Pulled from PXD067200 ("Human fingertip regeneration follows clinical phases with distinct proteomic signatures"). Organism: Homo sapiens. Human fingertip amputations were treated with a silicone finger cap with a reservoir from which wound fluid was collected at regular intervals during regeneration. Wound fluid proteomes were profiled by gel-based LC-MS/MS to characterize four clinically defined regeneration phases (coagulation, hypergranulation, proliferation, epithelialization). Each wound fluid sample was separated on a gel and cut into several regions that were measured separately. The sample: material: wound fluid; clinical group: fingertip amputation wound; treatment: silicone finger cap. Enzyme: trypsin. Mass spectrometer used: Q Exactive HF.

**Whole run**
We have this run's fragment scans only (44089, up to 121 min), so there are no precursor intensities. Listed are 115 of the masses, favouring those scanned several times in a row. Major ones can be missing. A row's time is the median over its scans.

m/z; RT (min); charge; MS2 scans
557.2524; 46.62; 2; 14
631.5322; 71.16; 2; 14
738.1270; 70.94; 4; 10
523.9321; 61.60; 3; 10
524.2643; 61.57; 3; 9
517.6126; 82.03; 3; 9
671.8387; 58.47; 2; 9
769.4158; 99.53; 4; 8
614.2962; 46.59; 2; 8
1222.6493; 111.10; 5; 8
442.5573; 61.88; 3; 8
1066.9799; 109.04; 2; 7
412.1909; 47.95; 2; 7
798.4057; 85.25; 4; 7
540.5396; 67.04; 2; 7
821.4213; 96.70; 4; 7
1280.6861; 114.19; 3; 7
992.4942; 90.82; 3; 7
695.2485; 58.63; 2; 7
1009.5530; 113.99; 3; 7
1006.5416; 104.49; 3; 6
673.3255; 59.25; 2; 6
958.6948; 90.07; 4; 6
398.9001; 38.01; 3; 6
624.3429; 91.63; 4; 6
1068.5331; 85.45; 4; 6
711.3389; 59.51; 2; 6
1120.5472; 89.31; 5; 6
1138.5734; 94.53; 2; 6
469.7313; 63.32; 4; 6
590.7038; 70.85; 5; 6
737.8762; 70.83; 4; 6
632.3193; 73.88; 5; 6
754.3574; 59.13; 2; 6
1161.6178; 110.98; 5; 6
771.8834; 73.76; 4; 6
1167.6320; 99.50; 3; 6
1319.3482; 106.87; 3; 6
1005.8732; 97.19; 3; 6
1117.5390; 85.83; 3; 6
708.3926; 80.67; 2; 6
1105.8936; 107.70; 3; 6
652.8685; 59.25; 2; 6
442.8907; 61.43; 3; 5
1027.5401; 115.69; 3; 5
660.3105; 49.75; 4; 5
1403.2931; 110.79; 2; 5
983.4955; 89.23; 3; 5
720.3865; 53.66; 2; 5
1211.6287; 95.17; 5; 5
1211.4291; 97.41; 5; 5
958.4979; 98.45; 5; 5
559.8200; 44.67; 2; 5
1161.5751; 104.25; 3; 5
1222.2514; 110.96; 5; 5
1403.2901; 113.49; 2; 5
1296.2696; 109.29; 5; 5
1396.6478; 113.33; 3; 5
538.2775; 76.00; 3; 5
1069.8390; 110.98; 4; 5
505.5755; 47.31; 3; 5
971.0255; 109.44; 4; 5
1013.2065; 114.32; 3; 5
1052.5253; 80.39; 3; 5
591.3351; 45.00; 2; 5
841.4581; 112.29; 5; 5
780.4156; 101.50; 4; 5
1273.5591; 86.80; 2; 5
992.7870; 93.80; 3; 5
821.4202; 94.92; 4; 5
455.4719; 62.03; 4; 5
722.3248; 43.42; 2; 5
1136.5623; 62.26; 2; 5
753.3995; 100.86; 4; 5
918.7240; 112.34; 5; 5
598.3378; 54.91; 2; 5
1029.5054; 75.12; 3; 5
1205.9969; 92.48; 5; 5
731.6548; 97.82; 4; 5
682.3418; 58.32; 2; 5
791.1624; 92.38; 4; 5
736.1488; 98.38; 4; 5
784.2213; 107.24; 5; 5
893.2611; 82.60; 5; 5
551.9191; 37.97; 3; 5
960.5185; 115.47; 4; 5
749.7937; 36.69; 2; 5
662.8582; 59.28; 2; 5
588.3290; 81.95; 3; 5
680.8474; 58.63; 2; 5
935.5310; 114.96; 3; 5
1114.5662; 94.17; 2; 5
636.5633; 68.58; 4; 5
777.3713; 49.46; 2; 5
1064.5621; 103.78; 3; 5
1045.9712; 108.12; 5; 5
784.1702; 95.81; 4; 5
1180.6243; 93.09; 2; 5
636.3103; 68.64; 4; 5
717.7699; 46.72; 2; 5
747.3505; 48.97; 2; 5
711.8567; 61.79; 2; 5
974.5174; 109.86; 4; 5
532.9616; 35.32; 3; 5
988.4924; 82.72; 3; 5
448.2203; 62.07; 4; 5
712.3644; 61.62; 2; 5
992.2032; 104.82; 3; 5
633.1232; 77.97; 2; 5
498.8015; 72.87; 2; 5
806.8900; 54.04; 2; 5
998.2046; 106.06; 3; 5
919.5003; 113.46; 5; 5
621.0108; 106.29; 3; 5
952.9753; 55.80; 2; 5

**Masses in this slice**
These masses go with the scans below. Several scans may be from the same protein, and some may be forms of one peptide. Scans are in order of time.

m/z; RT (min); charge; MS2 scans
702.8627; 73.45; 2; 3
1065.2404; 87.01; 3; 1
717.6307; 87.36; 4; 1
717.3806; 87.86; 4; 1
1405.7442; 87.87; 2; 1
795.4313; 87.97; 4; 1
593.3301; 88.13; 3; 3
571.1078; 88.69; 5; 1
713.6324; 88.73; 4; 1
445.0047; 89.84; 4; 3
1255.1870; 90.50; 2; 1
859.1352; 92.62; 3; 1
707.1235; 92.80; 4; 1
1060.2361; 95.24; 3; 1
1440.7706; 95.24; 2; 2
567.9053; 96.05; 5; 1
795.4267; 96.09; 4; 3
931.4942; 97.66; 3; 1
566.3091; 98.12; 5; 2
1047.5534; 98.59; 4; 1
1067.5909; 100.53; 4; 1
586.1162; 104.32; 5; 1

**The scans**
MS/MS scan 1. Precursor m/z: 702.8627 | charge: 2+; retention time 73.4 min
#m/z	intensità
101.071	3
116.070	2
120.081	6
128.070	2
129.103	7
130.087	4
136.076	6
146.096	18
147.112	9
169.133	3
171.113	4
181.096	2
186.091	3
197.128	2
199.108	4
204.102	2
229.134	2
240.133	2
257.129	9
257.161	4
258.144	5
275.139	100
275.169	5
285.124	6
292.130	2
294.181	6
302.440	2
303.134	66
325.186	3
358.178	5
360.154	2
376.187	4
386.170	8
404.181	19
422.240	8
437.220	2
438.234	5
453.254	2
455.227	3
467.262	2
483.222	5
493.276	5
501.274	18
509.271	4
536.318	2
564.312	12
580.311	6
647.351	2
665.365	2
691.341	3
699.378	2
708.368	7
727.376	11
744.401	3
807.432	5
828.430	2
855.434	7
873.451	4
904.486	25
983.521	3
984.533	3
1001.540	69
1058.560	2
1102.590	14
Ions assigned:
y1	147.11
y2	275.17
y3	438.23
y4	509.27
y5	580.31
y6	708.37
y7	807.43
y8	904.49
y9	1001.54
y9 2+	501.27
y10	1102.59
b2	303.13
b3	404.18
y1-H2O	129.10
y1-NH3	130.09
y2-H2O	257.16
y2-NH3	258.14
y6-NH3	691.34
b2-H2O	285.12
b3-H2O	386.17
b4-H2O	483.22
a1	128.07
a2	275.14
a3	376.19
internal PV-CO	169.13
internal TP-CO	171.11
internal TP-H2O	181.10
internal PV	197.13
internal TP	199.11
internal YQ	292.13
internal PPV	294.18
internal PVQ	325.19
internal PPVQ	422.24
internal PVQAA	467.26
internal PPVQA	493.28
internal PPVQAA	564.31
immonium Q	101.07
immonium F	120.08
immonium Y	136.08
Suggested sequence: [Delta:H(2)C(2)]-EFTPPVQAAYQK - favoured
From: Hemoglobin subunit beta (HBB, P68871) (or a close relative), if the peptide is right

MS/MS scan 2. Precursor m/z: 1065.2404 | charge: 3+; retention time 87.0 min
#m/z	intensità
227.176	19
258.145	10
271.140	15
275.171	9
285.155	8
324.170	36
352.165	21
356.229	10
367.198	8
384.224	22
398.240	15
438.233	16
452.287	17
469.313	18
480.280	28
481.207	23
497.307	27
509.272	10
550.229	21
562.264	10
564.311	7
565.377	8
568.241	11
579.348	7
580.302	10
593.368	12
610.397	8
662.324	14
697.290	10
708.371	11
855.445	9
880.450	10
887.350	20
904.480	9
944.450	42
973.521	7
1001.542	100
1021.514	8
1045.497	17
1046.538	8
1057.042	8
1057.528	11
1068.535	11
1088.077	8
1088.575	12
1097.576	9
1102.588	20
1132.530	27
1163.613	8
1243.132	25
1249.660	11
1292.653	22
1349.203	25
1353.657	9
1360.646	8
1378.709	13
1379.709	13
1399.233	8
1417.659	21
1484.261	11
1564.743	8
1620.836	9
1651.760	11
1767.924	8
Ions assigned:
y2	275.17
y3	438.23
y4	509.27
y5	580.30
y6	708.37
y8	904.48
y9	1001.54
y10	1102.59
y11	1249.66
y12	1378.71
y14	1620.84
y15	1767.92
y17 2+	1021.51
y18 2+	1057.04
y21 2+	1243.13
y22 2+	1292.65
y23 2+	1349.20
y26 2+	1484.26
b2	227.18
b4	398.24
b5	497.31
b6	610.40
y2-NH3	258.15
b5-NH3	480.28
b6-NH3	593.37
b19-H2O 2+	1088.08
b19-NH3 2+	1088.58
a5	469.31
internal GNV	271.14
internal LGN	285.16
internal LGNV	384.22
internal PPVQAA	564.31
y12 13C	1379.71
Suggested sequence: LLGNVLVC[Carbamidomethyl]VLAHHFGK[Carbamidomethyl]EFTPPVQAAYQK - favoured
From: Hemoglobin subunit beta (HBB, P68871) (or a close relative), if the peptide is right

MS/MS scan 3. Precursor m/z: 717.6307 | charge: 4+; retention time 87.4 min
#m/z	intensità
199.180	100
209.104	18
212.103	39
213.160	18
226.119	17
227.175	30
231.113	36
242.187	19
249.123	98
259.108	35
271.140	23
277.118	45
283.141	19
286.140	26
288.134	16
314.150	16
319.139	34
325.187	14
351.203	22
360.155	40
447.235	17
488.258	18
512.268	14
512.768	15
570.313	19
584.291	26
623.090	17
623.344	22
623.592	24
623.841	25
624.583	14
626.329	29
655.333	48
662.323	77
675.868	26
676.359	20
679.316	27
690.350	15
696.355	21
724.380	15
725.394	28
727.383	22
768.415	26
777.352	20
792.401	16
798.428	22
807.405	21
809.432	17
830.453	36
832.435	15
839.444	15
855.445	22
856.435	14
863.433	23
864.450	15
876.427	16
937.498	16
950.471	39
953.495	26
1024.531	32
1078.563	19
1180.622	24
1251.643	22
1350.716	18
Ions assigned:
y2	319.14
y3	447.24
y4	584.29
y5	655.33
y6	768.42
y7	839.44
y8	953.50
y9	1024.53
y9 2+	512.77
y11	1180.62
y12	1251.64
y12 2+	626.33
y13	1350.72
y13 2+	675.87
y14 2+	725.39
y22 3+	798.43
y24 3+	864.45
b2	277.12
b2-H2O	259.11
b3-H2O	360.16
a2	249.12
internal QAA	271.14
internal PVQ	325.19
Suggested sequence: EFTPPVQAAYQK[Carboxymethyl]VVAGVANALAHKYH - outside chance
From: Hemoglobin subunit beta (HBB, P68871) (or a close relative), if the peptide is right

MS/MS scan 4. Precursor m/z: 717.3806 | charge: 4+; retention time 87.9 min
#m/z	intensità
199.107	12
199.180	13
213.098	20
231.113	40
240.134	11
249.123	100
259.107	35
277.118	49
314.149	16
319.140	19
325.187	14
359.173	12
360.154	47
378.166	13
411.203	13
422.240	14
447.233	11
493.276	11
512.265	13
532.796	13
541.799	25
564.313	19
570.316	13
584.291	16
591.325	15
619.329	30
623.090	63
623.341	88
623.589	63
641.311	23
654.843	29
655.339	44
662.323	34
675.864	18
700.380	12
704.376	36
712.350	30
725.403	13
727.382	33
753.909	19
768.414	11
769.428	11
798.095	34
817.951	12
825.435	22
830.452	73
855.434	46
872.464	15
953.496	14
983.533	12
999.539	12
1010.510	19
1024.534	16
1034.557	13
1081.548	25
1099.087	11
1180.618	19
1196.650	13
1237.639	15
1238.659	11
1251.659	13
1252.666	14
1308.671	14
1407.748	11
Ions assigned:
y2	319.14
y3	447.23
y4	641.31
y5	712.35
y6	825.44
y8	1010.51
y9	1081.55
y10	1180.62
y11	1237.64
y11 2+	619.33
y12	1308.67
y12 2+	654.84
y13	1407.75
y13 2+	704.38
y14 2+	753.91
y15 2+	817.95
y19 2+	1034.56
y22 2+	1196.65
y22 3+	798.10
y23 3+	830.45
y23 4+	623.09
b2	277.12
b3	378.17
b2-H2O	259.11
b3-H2O	360.15
a2	249.12
internal TP	199.11
internal PVQ	325.19
internal PPVQ	422.24
internal PPVQA	493.28
internal PPVQAA	564.31
y23 4+ 13C	623.34
y23 4+ 13C2	623.59
Suggested sequence: EFTPPVQAAYQKVVAGVANALAH[Carbamidomethyl]KYH - uncertain / EFTPPVQAAYQKVVAGVANALAHK[Carbamidomethyl]YH - outside chance
The site of the modification is ambiguous.
From: Hemoglobin subunit beta (HBB, P68871) (or a close relative), if the peptide is right

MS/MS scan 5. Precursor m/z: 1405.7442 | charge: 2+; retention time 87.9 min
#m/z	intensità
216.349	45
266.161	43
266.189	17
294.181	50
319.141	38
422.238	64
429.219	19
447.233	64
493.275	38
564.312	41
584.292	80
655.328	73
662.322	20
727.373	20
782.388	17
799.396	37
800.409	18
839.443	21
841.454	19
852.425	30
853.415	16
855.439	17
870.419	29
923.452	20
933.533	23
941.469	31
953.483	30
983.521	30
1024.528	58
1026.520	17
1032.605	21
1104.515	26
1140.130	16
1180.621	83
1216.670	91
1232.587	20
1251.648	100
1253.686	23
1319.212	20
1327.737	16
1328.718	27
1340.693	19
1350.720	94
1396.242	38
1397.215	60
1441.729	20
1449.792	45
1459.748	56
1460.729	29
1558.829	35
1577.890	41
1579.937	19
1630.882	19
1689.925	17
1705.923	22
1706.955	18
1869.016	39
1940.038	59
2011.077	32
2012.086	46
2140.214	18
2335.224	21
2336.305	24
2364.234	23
Ions assigned:
y2	319.14
y3	447.23
y4	584.29
y5	655.33
y7	839.44
y8	953.48
y9	1024.53
y11	1180.62
y12	1251.65
y13	1350.72
y14	1449.79
y15	1577.89
y16	1705.92
y17	1869.02
y18	1940.04
y19	2011.08
y22	2335.22
y23 2+	1216.67
b7	799.40
b8	870.42
b9	941.47
b10	1104.52
b11	1232.59
b13	1459.75
b14	1558.83
y3-H2O	429.22
b8-H2O	852.43
b8-NH3	853.42
b9-H2O	923.45
b13-H2O	1441.73
b25-NH3 2+	1319.21
p-H2O 2+	1396.24
internal HK	266.16
internal PPV	294.18
internal PPVQ	422.24
internal PPVQA	493.28
internal PPVQAA	564.31
y19 13C	2012.09
Suggested sequence: EFTPPVQAAYQKVVAGVANALAHKYH with an M+1 precursor - secure
From: Hemoglobin subunit beta (HBB, P68871) (or a close relative)

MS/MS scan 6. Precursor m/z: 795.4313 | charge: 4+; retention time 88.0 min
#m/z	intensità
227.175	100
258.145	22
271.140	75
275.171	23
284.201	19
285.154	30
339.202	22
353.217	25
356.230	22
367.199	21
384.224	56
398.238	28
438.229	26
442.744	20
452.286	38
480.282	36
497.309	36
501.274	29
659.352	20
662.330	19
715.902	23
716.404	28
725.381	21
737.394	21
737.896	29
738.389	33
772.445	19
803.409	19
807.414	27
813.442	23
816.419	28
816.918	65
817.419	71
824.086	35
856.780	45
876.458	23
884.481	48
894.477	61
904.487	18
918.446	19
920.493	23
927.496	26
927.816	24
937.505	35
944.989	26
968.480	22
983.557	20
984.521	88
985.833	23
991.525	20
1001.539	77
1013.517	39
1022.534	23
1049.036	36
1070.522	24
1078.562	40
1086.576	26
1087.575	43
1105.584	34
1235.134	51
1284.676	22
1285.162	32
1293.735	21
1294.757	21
Ions assigned: none made
Suggested sequence: no peptide assigned

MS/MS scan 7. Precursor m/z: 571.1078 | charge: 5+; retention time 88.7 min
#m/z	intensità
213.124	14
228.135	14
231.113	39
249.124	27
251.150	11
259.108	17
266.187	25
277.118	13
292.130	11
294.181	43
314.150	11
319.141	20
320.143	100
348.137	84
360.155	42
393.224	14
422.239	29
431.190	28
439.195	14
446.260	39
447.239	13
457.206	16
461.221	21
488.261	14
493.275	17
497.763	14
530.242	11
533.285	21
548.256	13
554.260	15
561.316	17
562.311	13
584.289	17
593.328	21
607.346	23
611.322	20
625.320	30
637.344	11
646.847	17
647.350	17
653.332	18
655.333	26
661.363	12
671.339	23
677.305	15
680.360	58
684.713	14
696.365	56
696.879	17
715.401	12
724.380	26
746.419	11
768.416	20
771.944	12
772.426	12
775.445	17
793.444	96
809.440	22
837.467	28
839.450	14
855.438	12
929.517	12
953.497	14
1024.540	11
Ions assigned: none made
Suggested sequence: no peptide assigned

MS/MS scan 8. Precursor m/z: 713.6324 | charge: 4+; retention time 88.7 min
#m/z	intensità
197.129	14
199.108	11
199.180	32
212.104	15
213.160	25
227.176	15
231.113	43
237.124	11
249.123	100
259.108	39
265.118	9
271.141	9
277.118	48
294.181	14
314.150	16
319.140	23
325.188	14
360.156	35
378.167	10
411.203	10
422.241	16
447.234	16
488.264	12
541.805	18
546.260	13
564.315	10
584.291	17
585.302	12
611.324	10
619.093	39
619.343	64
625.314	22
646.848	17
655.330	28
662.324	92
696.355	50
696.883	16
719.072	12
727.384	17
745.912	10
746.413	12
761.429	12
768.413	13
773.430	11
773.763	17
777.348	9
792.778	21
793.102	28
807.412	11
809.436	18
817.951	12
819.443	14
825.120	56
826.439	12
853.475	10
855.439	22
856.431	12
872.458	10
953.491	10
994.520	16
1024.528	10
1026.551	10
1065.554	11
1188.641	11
Ions assigned: none made
Suggested sequence: unknown

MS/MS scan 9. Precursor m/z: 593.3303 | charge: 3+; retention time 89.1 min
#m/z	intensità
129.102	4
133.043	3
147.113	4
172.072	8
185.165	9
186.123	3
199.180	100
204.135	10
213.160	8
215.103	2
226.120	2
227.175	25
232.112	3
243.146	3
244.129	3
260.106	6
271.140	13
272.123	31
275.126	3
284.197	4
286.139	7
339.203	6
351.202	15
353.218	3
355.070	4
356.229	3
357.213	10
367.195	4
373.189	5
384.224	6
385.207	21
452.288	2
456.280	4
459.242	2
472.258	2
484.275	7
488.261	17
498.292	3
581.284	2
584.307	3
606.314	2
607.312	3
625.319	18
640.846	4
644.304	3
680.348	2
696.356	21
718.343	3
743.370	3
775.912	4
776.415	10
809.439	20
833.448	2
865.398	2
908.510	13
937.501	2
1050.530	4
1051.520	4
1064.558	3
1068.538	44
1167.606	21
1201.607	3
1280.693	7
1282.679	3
Ions assigned:
y1	147.11
y2	204.14
y3	351.20
y4	488.26
y5	625.32
y6	696.36
y7	809.44
y8	908.51
y9	1068.54
y10	1167.61
y10 2+	584.31
y11	1280.69
y11 2+	640.85
y14 2+	776.42
b2	227.18
b3	284.20
b5	498.29
y1-H2O	129.10
y2-H2O	186.12
y9-NH3	1051.52
a2	199.18
internal VL-CO	185.17
internal VL	213.16
internal N[Deamidated]V	215.10
internal VC[Carbamidomethyl]-CO	232.11
internal VC[Carbamidomethyl]	260.11
internal GN[Deamidated]V	272.12
internal HH	275.13
internal LGN[Deamidated]	286.14
internal LVC[Carbamidomethyl]	373.19
internal LGN[Deamidated]V	385.21
internal VLVC[Carbamidomethyl]	472.26
immonium C(cam)	133.04
Suggested sequence: LLGN[Deamidated]VLVC[Carbamidomethyl]VLAHHFGK - probable
From: Hemoglobin subunit beta (HBB, P68871) (or a close relative)

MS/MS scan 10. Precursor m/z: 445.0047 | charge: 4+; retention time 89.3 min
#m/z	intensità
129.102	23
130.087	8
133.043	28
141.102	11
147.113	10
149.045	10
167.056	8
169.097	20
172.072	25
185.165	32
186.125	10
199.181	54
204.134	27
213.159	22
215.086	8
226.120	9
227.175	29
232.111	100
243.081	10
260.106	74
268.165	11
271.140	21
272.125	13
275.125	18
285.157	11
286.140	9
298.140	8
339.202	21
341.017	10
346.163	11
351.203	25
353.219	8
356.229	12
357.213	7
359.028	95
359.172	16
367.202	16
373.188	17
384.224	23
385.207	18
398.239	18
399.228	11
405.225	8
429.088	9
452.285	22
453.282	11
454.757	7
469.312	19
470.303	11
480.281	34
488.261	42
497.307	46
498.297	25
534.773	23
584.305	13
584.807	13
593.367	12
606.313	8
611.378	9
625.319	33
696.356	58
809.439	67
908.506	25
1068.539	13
Against scan 9, the neutral mass is about 0.98 Da lighter. The peaks in common include scan 9's y3, y4, y5, y6, y7, y8, y9 and y10 2+. Moved by the same mass: that scan's b5 to 497.31.
Ions assigned:
y1	147.11
y2	204.13
y3	351.20
y4	488.26
y5	625.32
y6	696.36
y7	809.44
y7 2+	405.23
y8	908.51
y8 2+	454.76
y9	1068.54
y9 2+	534.77
y10 2+	584.31
b2	227.18
b4	398.24
b5	497.31
y1-H2O	129.10
y1-NH3	130.09
y2-H2O	186.13
b5-NH3	480.28
b6-NH3	593.37
a2	199.18
a5	469.31
internal GNV	271.14
internal LGN	285.16
internal AHH	346.16
internal VC[Carbamidomethyl]V	359.17
internal LVC[Carbamidomethyl]	373.19
internal LGNV	384.22
immonium C(cam)	133.04
y10 2+ 13C	584.81
Suggested sequence: LLGNVLVC[Carbamidomethyl]VLAHHFGK - secure
From: Hemoglobin subunit beta (HBB, P68871) (or a close relative)

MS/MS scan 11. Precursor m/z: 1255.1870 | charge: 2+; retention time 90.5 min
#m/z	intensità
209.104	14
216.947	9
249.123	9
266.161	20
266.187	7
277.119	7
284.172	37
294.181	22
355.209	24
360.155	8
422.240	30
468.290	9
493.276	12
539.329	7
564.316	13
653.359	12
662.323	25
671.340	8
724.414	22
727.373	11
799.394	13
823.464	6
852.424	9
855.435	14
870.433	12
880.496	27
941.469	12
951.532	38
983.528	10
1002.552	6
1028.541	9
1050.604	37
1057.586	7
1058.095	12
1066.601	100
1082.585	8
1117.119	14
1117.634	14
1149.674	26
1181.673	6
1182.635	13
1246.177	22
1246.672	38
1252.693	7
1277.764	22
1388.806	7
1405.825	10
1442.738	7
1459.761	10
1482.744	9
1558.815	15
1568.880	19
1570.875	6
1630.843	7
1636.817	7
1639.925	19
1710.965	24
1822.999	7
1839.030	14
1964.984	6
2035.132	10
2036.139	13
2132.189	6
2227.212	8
Ions assigned:
y2	284.17
y3	355.21
y4	468.29
y5	539.33
y7	724.41
y8	823.46
y9	880.50
y10	951.53
y11	1050.60
y12	1149.67
y13	1277.76
y14	1405.83
y15	1568.88
y16	1639.93
y17	1710.97
y18	1839.03
y20	2035.13
y21	2132.19
y21 2+	1066.60
y22 2+	1117.12
b2	277.12
b6	671.34
b7	799.39
b8	870.43
b9	941.47
b13	1459.76
b14	1558.82
y2-H2O	266.16
y14-NH3	1388.81
y21-NH3 2+	1058.10
y23-H2O 2+	1181.67
b3-H2O	360.16
b8-H2O	852.42
b13-NH3	1442.74
a2	249.12
p-H2O 2+	1246.18
p-NH3 2+	1246.67
internal AH	209.10
internal PPV	294.18
internal PPVQ	422.24
internal PPVQA	493.28
internal PPVQAA	564.32
y20 13C	2036.14
Suggested sequence: EFTPPVQAAYQKVVAGVANALAHK - secure
From: Hemoglobin subunit beta (HBB, P68871) (or a close relative)

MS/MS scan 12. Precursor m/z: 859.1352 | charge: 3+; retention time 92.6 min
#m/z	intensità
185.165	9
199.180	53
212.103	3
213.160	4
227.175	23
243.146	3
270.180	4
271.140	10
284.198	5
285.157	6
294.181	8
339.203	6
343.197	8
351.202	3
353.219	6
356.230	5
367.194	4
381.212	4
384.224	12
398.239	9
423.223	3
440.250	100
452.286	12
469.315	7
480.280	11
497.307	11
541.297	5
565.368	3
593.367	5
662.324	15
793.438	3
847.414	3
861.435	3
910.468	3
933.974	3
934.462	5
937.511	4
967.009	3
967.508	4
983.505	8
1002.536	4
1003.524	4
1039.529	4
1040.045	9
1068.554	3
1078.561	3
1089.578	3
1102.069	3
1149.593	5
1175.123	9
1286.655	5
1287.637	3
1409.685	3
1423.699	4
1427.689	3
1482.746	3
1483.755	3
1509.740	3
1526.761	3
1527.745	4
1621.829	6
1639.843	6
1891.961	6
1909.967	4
Relative to scan 10, this peptide measures about 798.39 Da heavier. The peaks in common include scan 10's b2, b4 and b5. Shifted by that mass, divided by the ion's charge: that scan's y3 to 1149.59 (y10 here), y4 to 1286.66 (y11 here), y5 to 1423.70 (y12 here), y9 2+ to 933.97 (y16 2+ here), y10 2+ to 983.51 (y17 2+ here).
Ions assigned:
y3	343.20
y4	440.25
y5	541.30
y10	1149.59
y11	1286.66
y12	1423.70
y16 2+	933.97
y17 2+	983.51
y18 2+	1040.05
y19 2+	1089.58
b2	227.18
b3	284.20
b4	398.24
b5	497.31
y4-NH3	423.22
b4-NH3	381.21
b5-NH3	480.28
b6-NH3	593.37
a2	199.18
a5	469.32
internal VL-CO	185.17
internal VL	213.16
internal GNV	271.14
internal LGN	285.16
internal PPV	294.18
internal LGNV	384.22
Suggested sequence: LLGNVLVC[Carbamidomethyl]VLAHHFGKEFTPPVQ - secure
From: Hemoglobin subunit beta (HBB, P68871) (or a close relative)

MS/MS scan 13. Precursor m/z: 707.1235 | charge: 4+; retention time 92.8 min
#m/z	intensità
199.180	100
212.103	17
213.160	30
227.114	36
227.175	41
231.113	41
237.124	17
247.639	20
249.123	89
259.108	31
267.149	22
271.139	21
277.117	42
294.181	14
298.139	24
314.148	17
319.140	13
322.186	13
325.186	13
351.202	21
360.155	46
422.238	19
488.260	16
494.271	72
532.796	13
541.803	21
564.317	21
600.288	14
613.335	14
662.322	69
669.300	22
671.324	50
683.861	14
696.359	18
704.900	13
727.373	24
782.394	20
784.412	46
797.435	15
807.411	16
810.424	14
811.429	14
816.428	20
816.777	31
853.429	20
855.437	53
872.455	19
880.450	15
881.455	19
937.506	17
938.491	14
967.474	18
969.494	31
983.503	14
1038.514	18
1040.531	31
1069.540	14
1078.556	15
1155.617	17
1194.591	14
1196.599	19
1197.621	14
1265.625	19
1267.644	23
Relative to scan 11, the neutral mass is about 316.11 Da heavier. Recurring here: that scan's b2. Moved by the same mass: scan 11's y2 to 600.29 (y4 here), y3 to 671.32 (y5 here), y4 to 784.41 (y6 here), y5 to 855.44 (y7 here), y7 to 1040.53 (y9 here).
Ions assigned:
y2	319.14
y4	600.29
y5	671.32
y6	784.41
y7	855.44
y8	969.49
y9	1040.53
y11	1196.60
y12	1267.64
y13 2+	683.86
y15 2+	797.44
y23 3+	816.78
b2	277.12
y20-NH3 2+	1069.54
b2-H2O	259.11
b3-H2O	360.16
a2	249.12
internal QAA	271.14
internal PPV	294.18
internal PVQ	325.19
internal PPVQ	422.24
internal PPVQAA	564.32
Suggested sequence: EFTPPVQAAYQKVVAGVANALAH[Oxidation]KYH - favoured
From: Hemoglobin subunit beta (HBB, P68871) (or a close relative), if the peptide is right

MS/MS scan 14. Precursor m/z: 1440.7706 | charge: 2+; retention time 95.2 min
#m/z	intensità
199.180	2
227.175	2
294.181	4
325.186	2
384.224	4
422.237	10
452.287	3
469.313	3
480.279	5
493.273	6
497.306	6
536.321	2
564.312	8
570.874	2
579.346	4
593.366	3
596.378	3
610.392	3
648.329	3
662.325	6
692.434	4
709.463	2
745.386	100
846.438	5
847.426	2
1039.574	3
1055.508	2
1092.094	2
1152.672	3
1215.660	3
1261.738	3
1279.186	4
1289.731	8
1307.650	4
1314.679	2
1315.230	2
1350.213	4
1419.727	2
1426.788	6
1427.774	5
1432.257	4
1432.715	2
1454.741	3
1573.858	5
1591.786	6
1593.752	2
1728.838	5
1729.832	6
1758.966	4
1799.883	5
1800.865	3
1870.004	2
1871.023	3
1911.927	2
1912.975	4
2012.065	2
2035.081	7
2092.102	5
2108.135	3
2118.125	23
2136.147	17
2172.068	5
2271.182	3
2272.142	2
Against scan 12, the neutral mass is about 305.14 Da heavier. The peaks in common include that scan's b2 and b5. Moved by the same mass: scan 12's y3 to 648.33 (y6 here), y4 to 745.39 (y7 here), y5 to 846.44 (y8 here), y10 to 1454.74 (y13 here), y11 to 1591.79 (y14 here).
Ions assigned:
y6	648.33
y7	745.39
y8	846.44
y12	1307.65
y13	1454.74
y14	1591.79
y15	1728.84
y16	1799.88
y17	1912.98
y18	2012.07
y19	2172.07
y20	2271.18
b2	227.18
b5	497.31
b6	610.39
b7	709.46
b11	1152.67
b12	1289.73
b13	1426.79
b14	1573.86
b16	1758.97
b18	2035.08
b19	2136.15
b23 2+	1279.19
b25 2+	1350.21
b5-NH3	480.28
b6-NH3	593.37
b7-NH3	692.43
b17-H2O	1870.00
b17-NH3	1871.02
b19-H2O	2118.13
a2	199.18
a5	469.31
a12	1261.74
a19	2108.14
p-NH3 2+	1432.26
internal PPV	294.18
internal PVQ	325.19
internal LGNV	384.22
internal PPVQ	422.24
internal PPVQA	493.27
internal PPVQAA	564.31
y15 13C	1729.83
Suggested sequence: LLGNVLVC[Carbamidomethyl]VLAHHFGKEFTPPVQAAY - secure
From: Hemoglobin subunit beta (HBB, P68871) (or a close relative)

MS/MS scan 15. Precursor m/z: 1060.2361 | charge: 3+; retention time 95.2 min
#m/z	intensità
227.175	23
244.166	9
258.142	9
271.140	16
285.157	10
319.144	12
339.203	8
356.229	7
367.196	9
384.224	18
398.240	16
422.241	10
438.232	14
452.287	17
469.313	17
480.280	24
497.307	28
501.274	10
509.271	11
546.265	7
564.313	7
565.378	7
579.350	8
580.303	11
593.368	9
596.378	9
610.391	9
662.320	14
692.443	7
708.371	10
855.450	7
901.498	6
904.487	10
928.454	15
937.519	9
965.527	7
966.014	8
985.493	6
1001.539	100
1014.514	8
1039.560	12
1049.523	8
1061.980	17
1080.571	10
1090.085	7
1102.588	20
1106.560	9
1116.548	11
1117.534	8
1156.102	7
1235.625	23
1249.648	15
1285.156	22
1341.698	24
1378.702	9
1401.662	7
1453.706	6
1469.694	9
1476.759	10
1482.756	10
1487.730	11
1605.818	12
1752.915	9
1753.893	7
Relative to scan 14, the neutral mass is about 298.16 Da heavier. The peaks in common include that scan's b2, b5 and b6. Moved by the same mass: that scan's y12 to 1605.82 (y14 here), y13 to 1752.92 (y15 here).
Ions assigned:
y3	438.23
y4	509.27
y5	580.30
y6	708.37
y8	904.49
y9	1001.54
y9 2+	501.27
y10	1102.59
y11	1249.65
y12	1378.70
y14	1605.82
y15	1752.92
y18 2+	1049.52
y21 2+	1235.63
y22 2+	1285.16
y23 2+	1341.70
y26 2+	1476.76
b2	227.18
b4	398.24
b5	497.31
b6	610.39
b17 2+	965.53
y2-NH3	258.14
b5-NH3	480.28
b6-NH3	593.37
b7-NH3	692.44
b19-H2O 2+	1080.57
a5	469.31
internal GNV	271.14
internal LGN	285.16
internal LGNV	384.22
internal PPVQ	422.24
internal PPVQAA	564.31
Suggested sequence: LLGNVLVC[Carbamidomethyl]VLAHHFGK[Acetyl]EFTPPVQAAYQK - probable
From: Hemoglobin subunit beta (HBB, P68871) (or a close relative)

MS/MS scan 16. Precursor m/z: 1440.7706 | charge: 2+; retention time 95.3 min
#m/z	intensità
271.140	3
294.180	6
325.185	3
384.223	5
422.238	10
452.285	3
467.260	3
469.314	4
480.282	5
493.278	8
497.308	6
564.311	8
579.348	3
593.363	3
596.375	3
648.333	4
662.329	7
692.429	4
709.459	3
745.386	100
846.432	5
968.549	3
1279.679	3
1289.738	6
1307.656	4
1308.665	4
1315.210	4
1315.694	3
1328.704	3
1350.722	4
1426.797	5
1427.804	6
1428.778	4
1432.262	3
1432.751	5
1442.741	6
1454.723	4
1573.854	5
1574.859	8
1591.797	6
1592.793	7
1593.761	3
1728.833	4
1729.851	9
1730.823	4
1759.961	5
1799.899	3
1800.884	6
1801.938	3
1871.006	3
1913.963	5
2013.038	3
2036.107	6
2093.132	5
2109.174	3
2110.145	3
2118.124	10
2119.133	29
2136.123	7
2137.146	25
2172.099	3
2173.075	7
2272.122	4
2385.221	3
The same precursor as scan 14 and at about the same time. The peaks in common include that scan's y6, y7, y8, y12, y13, y14, y15 and y16.
Ions assigned:
y6	648.33
y7	745.39
y8	846.43
y12	1307.66
y13	1454.72
y14	1591.80
y15	1728.83
y16	1799.90
b5	497.31
b7	709.46
b9	968.55
b12	1289.74
b13	1426.80
b14	1573.85
b19	2136.12
b5-NH3	480.28
b6-NH3	593.36
b7-NH3	692.43
b17-NH3	1871.01
b19-H2O	2118.12
b19-NH3	2119.13
a5	469.31
p-NH3 2+	1432.26
internal GNV	271.14
internal PPV	294.18
internal PVQ	325.19
internal LGNV	384.22
internal PPVQ	422.24
internal PVQAA	467.26
internal PPVQA	493.28
internal PPVQAA	564.31
y12 13C	1308.67
b13 13C	1427.80
b14 13C	1574.86
y14 13C	1592.79
y15 13C	1729.85
Suggested sequence: LLGNVLVC[Carbamidomethyl]VLAHHFGKEFTPPVQAAY - probable
From: Hemoglobin subunit beta (HBB, P68871) (or a close relative)

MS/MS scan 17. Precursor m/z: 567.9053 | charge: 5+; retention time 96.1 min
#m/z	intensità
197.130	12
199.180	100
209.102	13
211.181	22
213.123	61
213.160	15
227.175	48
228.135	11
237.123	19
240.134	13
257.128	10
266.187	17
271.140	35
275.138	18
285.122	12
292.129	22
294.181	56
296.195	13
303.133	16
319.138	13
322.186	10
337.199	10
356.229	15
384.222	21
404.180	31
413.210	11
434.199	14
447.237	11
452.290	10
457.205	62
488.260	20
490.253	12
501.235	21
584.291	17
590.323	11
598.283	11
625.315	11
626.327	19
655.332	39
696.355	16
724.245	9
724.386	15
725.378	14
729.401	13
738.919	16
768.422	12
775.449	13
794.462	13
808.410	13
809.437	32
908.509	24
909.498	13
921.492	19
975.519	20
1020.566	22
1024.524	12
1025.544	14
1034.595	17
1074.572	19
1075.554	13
Ions assigned:
y2	319.14
y3	447.24
y4	584.29
y5	655.33
y6	768.42
y9	1024.52
y12 2+	626.33
b2	303.13
b3	404.18
b4	501.24
b5	598.28
b2-H2O	285.12
b20-H2O 2+	1025.54
a2	275.14
internal VAG	228.14
internal QAA	271.14
internal PPV	294.18
internal LAH	322.19
internal AHK	337.20
internal QKV	356.23
internal QAAY	434.20
Suggested sequence: [Delta:H(2)C(2)]-EFTPPVQAAYQKVVAGVANALAHKYH - uncertain
From: Hemoglobin subunit beta (HBB, P68871) (or a close relative), if the peptide is right

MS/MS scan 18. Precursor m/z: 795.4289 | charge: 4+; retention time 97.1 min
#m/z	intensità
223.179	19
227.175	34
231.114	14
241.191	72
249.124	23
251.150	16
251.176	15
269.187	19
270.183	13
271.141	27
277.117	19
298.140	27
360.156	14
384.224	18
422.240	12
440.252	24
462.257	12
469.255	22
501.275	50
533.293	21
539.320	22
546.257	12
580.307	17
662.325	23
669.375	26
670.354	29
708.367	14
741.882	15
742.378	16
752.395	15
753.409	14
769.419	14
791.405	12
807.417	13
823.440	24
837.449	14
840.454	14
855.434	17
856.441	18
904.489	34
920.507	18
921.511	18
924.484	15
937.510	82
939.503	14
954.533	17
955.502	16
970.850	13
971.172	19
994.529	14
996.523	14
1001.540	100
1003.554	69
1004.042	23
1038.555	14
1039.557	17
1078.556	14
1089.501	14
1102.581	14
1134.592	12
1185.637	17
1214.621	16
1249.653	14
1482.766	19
Ions assigned: none made
Suggested sequence: no confident match

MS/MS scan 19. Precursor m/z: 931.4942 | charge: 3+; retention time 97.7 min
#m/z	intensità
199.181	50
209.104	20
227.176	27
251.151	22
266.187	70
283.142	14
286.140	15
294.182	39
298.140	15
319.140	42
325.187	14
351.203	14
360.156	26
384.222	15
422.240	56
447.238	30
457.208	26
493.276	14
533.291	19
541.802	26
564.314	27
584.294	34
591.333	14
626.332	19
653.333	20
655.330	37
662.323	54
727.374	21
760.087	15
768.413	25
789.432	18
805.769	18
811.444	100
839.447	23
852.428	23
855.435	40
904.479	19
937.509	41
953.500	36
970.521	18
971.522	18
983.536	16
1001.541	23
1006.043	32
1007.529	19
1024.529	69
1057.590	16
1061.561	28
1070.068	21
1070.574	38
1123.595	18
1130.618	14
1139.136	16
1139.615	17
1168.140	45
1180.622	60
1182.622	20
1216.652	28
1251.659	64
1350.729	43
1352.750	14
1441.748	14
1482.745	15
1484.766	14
Ions assigned: none made
Suggested sequence: unidentified

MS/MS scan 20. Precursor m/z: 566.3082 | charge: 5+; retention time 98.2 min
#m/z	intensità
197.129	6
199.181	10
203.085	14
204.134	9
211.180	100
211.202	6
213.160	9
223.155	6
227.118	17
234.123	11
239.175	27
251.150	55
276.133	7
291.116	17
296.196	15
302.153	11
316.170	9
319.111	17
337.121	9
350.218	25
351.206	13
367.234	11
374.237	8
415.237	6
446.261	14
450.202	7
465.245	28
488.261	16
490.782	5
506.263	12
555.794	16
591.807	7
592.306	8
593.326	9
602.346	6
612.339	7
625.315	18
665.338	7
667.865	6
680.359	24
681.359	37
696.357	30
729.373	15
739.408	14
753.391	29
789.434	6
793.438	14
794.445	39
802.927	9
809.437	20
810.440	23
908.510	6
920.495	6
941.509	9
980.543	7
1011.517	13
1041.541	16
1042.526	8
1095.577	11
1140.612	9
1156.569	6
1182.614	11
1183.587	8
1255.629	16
Compared with scan 10, the neutral mass is about 1050.51 Da heavier. Recurring here: that scan's y2, y3, y4, y5, y6, y7 and y8.
Ions assigned:
y2	204.13
y3	351.21
y4	488.26
y5	625.32
y6	696.36
y7	809.44
y8	908.51
y9	1011.52
y9 2+	506.26
y10 2+	555.79
y11 2+	612.34
b2	251.15
b3	350.22
b4	465.25
b11 2+	667.87
b13 2+	753.39
b14 2+	802.93
a2	223.16
internal VCV	302.15
internal LVC	316.17
internal VLVC	415.24
Suggested sequence: LHVDPENFRLLGNVLVCVLAHHFGK - secure
From: Hemoglobin subunit beta (HBB, P68871) (or a close relative)

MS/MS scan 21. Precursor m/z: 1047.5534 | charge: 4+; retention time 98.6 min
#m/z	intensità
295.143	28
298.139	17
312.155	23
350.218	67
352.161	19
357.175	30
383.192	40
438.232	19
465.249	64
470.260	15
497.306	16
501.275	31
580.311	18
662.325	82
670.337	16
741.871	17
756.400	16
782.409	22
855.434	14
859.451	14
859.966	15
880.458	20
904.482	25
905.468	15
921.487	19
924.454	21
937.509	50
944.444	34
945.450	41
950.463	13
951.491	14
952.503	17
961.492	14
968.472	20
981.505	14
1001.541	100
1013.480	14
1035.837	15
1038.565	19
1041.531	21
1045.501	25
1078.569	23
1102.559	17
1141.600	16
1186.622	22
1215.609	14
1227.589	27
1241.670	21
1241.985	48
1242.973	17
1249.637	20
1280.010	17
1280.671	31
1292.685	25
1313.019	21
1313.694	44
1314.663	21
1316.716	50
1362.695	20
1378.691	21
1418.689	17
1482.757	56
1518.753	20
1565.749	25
Compared with scan 15, this peptide measures about 1008.50 Da heavier. The peaks in common include scan 15's y3, y5, y8, y9, y9 2+, y11 and y12.
Ions assigned:
y3	438.23
y5	580.31
y8	904.48
y9	1001.54
y9 2+	501.28
y11	1249.64
y12	1378.69
y14 2+	782.41
y33 3+	1241.67
y34 3+	1280.01
y35 3+	1313.02
b3	350.22
b4	465.25
b11-H2O	1316.72
b17-H2O 2+	951.49
internal VDP	312.16
internal HVD	352.16
Suggested sequence: LHVDPENFRLLGNVLVCVLAHHFGKEFTPPVQAAYQK - probable
From: Hemoglobin subunit beta (HBB, P68871) (or a close relative)

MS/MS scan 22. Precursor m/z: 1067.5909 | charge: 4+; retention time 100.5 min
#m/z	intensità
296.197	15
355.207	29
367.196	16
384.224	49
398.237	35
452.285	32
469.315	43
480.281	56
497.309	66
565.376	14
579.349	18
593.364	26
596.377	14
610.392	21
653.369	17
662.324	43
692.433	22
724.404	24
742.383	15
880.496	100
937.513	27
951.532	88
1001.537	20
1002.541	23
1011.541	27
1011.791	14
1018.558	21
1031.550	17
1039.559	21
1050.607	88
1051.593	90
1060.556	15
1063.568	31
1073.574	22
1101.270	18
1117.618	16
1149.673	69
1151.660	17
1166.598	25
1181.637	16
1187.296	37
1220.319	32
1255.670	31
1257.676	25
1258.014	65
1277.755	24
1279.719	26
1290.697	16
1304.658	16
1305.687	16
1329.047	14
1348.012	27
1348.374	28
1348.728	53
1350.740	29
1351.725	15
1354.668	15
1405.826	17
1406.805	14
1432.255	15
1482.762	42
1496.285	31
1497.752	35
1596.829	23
Compared with scan 11, the neutral mass is about 1757.98 Da heavier. Shared peaks include scan 11's y3, y7, y9, y10, y11, y12, y13 and y14.
Ions assigned:
y3	355.21
y6	653.37
y7	724.40
y9	880.50
y10	951.53
y11	1050.61
y12	1149.67
y13	1277.76
y14	1405.83
y35 3+	1257.68
y36 3+	1290.70
b4	398.24
b5	497.31
b6	610.39
y23-H2O 2+	1181.64
b5-NH3	480.28
b6-NH3	593.36
b7-NH3	692.43
b24-H2O 2+	1305.69
a5	469.32
internal LGNV	384.22
y35 3+ 13C	1258.01
Suggested sequence: LLGNVLVC[Carbamidomethyl]VLAHHFGKEFTPPVQAAYQKVVAGVANALAHK - probable
From: Hemoglobin subunit beta (HBB, P68871) (or a close relative)

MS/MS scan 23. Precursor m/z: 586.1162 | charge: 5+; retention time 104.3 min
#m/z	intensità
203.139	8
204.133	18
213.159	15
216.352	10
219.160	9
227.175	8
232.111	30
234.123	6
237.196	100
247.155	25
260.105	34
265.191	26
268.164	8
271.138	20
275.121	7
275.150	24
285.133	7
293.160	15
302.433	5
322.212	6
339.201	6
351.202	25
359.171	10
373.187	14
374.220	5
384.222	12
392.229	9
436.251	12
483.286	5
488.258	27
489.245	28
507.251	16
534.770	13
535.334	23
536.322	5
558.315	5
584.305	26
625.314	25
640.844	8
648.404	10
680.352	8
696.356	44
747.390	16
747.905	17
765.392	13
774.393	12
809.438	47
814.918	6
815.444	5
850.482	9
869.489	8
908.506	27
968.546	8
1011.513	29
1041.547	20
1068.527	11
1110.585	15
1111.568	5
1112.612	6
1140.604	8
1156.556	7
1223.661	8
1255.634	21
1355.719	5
Relative to scan 20, the neutral mass is about 99.04 Da heavier. The peaks in common include scan 20's y2, y3, y4, y5, y6, y7 and y8.
Ions assigned:
y2	204.13
y3	351.20
y4	488.26
y5	625.31
y6	696.36
y7	809.44
y8	908.51
y9	1068.53
y9 2+	534.77
y10 2+	584.31
y11 2+	640.84
y13 2+	747.39
b2	293.16
b3	392.23
b4	507.25
b13 2+	774.39
b2-H2O	275.15
b3-H2O	374.22
b4-H2O	489.25
b11-NH3 2+	680.35
b13-H2O 2+	765.39
b14-H2O 2+	814.92
internal VL	213.16
internal LL	227.18
internal VC[Carbamidomethyl]-CO	232.11
internal VC[Carbamidomethyl]	260.11
internal GNV	271.14
internal HH	275.12
internal HF	285.13
internal VC[Carbamidomethyl]V	359.17
internal LVC[Carbamidomethyl]	373.19
internal LGNV	384.22
Suggested sequence: [Acetyl]-LHVDPENFRLLGNVLVC[Carbamidomethyl]VLAHHFGK - probable
From: Hemoglobin subunit beta (HBB, P68871) (or a close relative)

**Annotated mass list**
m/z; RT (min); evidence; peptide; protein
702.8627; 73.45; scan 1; [Delta:H(2)C(2)]-EFTPPVQAAYQK (uncertain); HBB (or a close relative), if the peptide is right
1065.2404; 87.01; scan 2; LLGNVLVC[Carbamidomethyl]VLAHHFGK[Carbamidomethyl]EFTPPVQAAYQK (uncertain); HBB (or a close relative), if the peptide is right
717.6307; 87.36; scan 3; EFTPPVQAAYQK[Carboxymethyl]VVAGVANALAHKYH (only a guess); HBB (or a close relative), if the peptide is right
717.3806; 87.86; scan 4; EFTPPVQAAYQKVVAGVANALAH[Carbamidomethyl]KYH (uncertain); HBB (or a close relative), if the peptide is right
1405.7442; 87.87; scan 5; EFTPPVQAAYQKVVAGVANALAHKYH with an M+1 precursor; HBB (or a close relative)
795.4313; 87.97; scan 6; unassigned; -
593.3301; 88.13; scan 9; LLGN[Deamidated]VLVC[Carbamidomethyl]VLAHHFGK; HBB (or a close relative)
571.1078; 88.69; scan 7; unassigned; -
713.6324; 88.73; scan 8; unassigned; -
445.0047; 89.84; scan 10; LLGNVLVC[Carbamidomethyl]VLAHHFGK; HBB (or a close relative)
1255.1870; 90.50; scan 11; EFTPPVQAAYQKVVAGVANALAHK; HBB (or a close relative)
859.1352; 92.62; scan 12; LLGNVLVC[Carbamidomethyl]VLAHHFGKEFTPPVQ; HBB (or a close relative)
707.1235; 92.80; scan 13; EFTPPVQAAYQKVVAGVANALAH[Oxidation]KYH (uncertain); HBB (or a close relative), if the peptide is right
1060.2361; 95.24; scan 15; LLGNVLVC[Carbamidomethyl]VLAHHFGK[Acetyl]EFTPPVQAAYQK; HBB (or a close relative)
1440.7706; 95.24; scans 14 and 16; LLGNVLVC[Carbamidomethyl]VLAHHFGKEFTPPVQAAY; HBB (or a close relative)
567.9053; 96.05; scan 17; [Delta:H(2)C(2)]-EFTPPVQAAYQKVVAGVANALAHKYH (only a guess); HBB (or a close relative), if the peptide is right
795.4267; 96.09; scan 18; unassigned; -
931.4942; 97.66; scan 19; unassigned; -
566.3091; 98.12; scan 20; LHVDPENFRLLGNVLVCVLAHHFGK; HBB (or a close relative)
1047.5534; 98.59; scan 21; LHVDPENFRLLGNVLVCVLAHHFGKEFTPPVQAAYQK; HBB (or a close relative)
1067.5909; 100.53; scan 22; LLGNVLVC[Carbamidomethyl]VLAHHFGKEFTPPVQAAYQKVVAGVANALAHK; HBB (or a close relative)
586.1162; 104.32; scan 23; [Acetyl]-LHVDPENFRLLGNVLVC[Carbamidomethyl]VLAHHFGK; HBB (or a close relative)

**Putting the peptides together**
- Scans 5, 9, 10, 11, 12, 14, 15, 16, 20, 21, 22 and 23: 9 peptides of Hemoglobin subunit beta (HBB, P68871). These scans cover residues 97-147 of its 147 residues. Scans 1, 2, 3, 4, 13 and 17 may belong here too.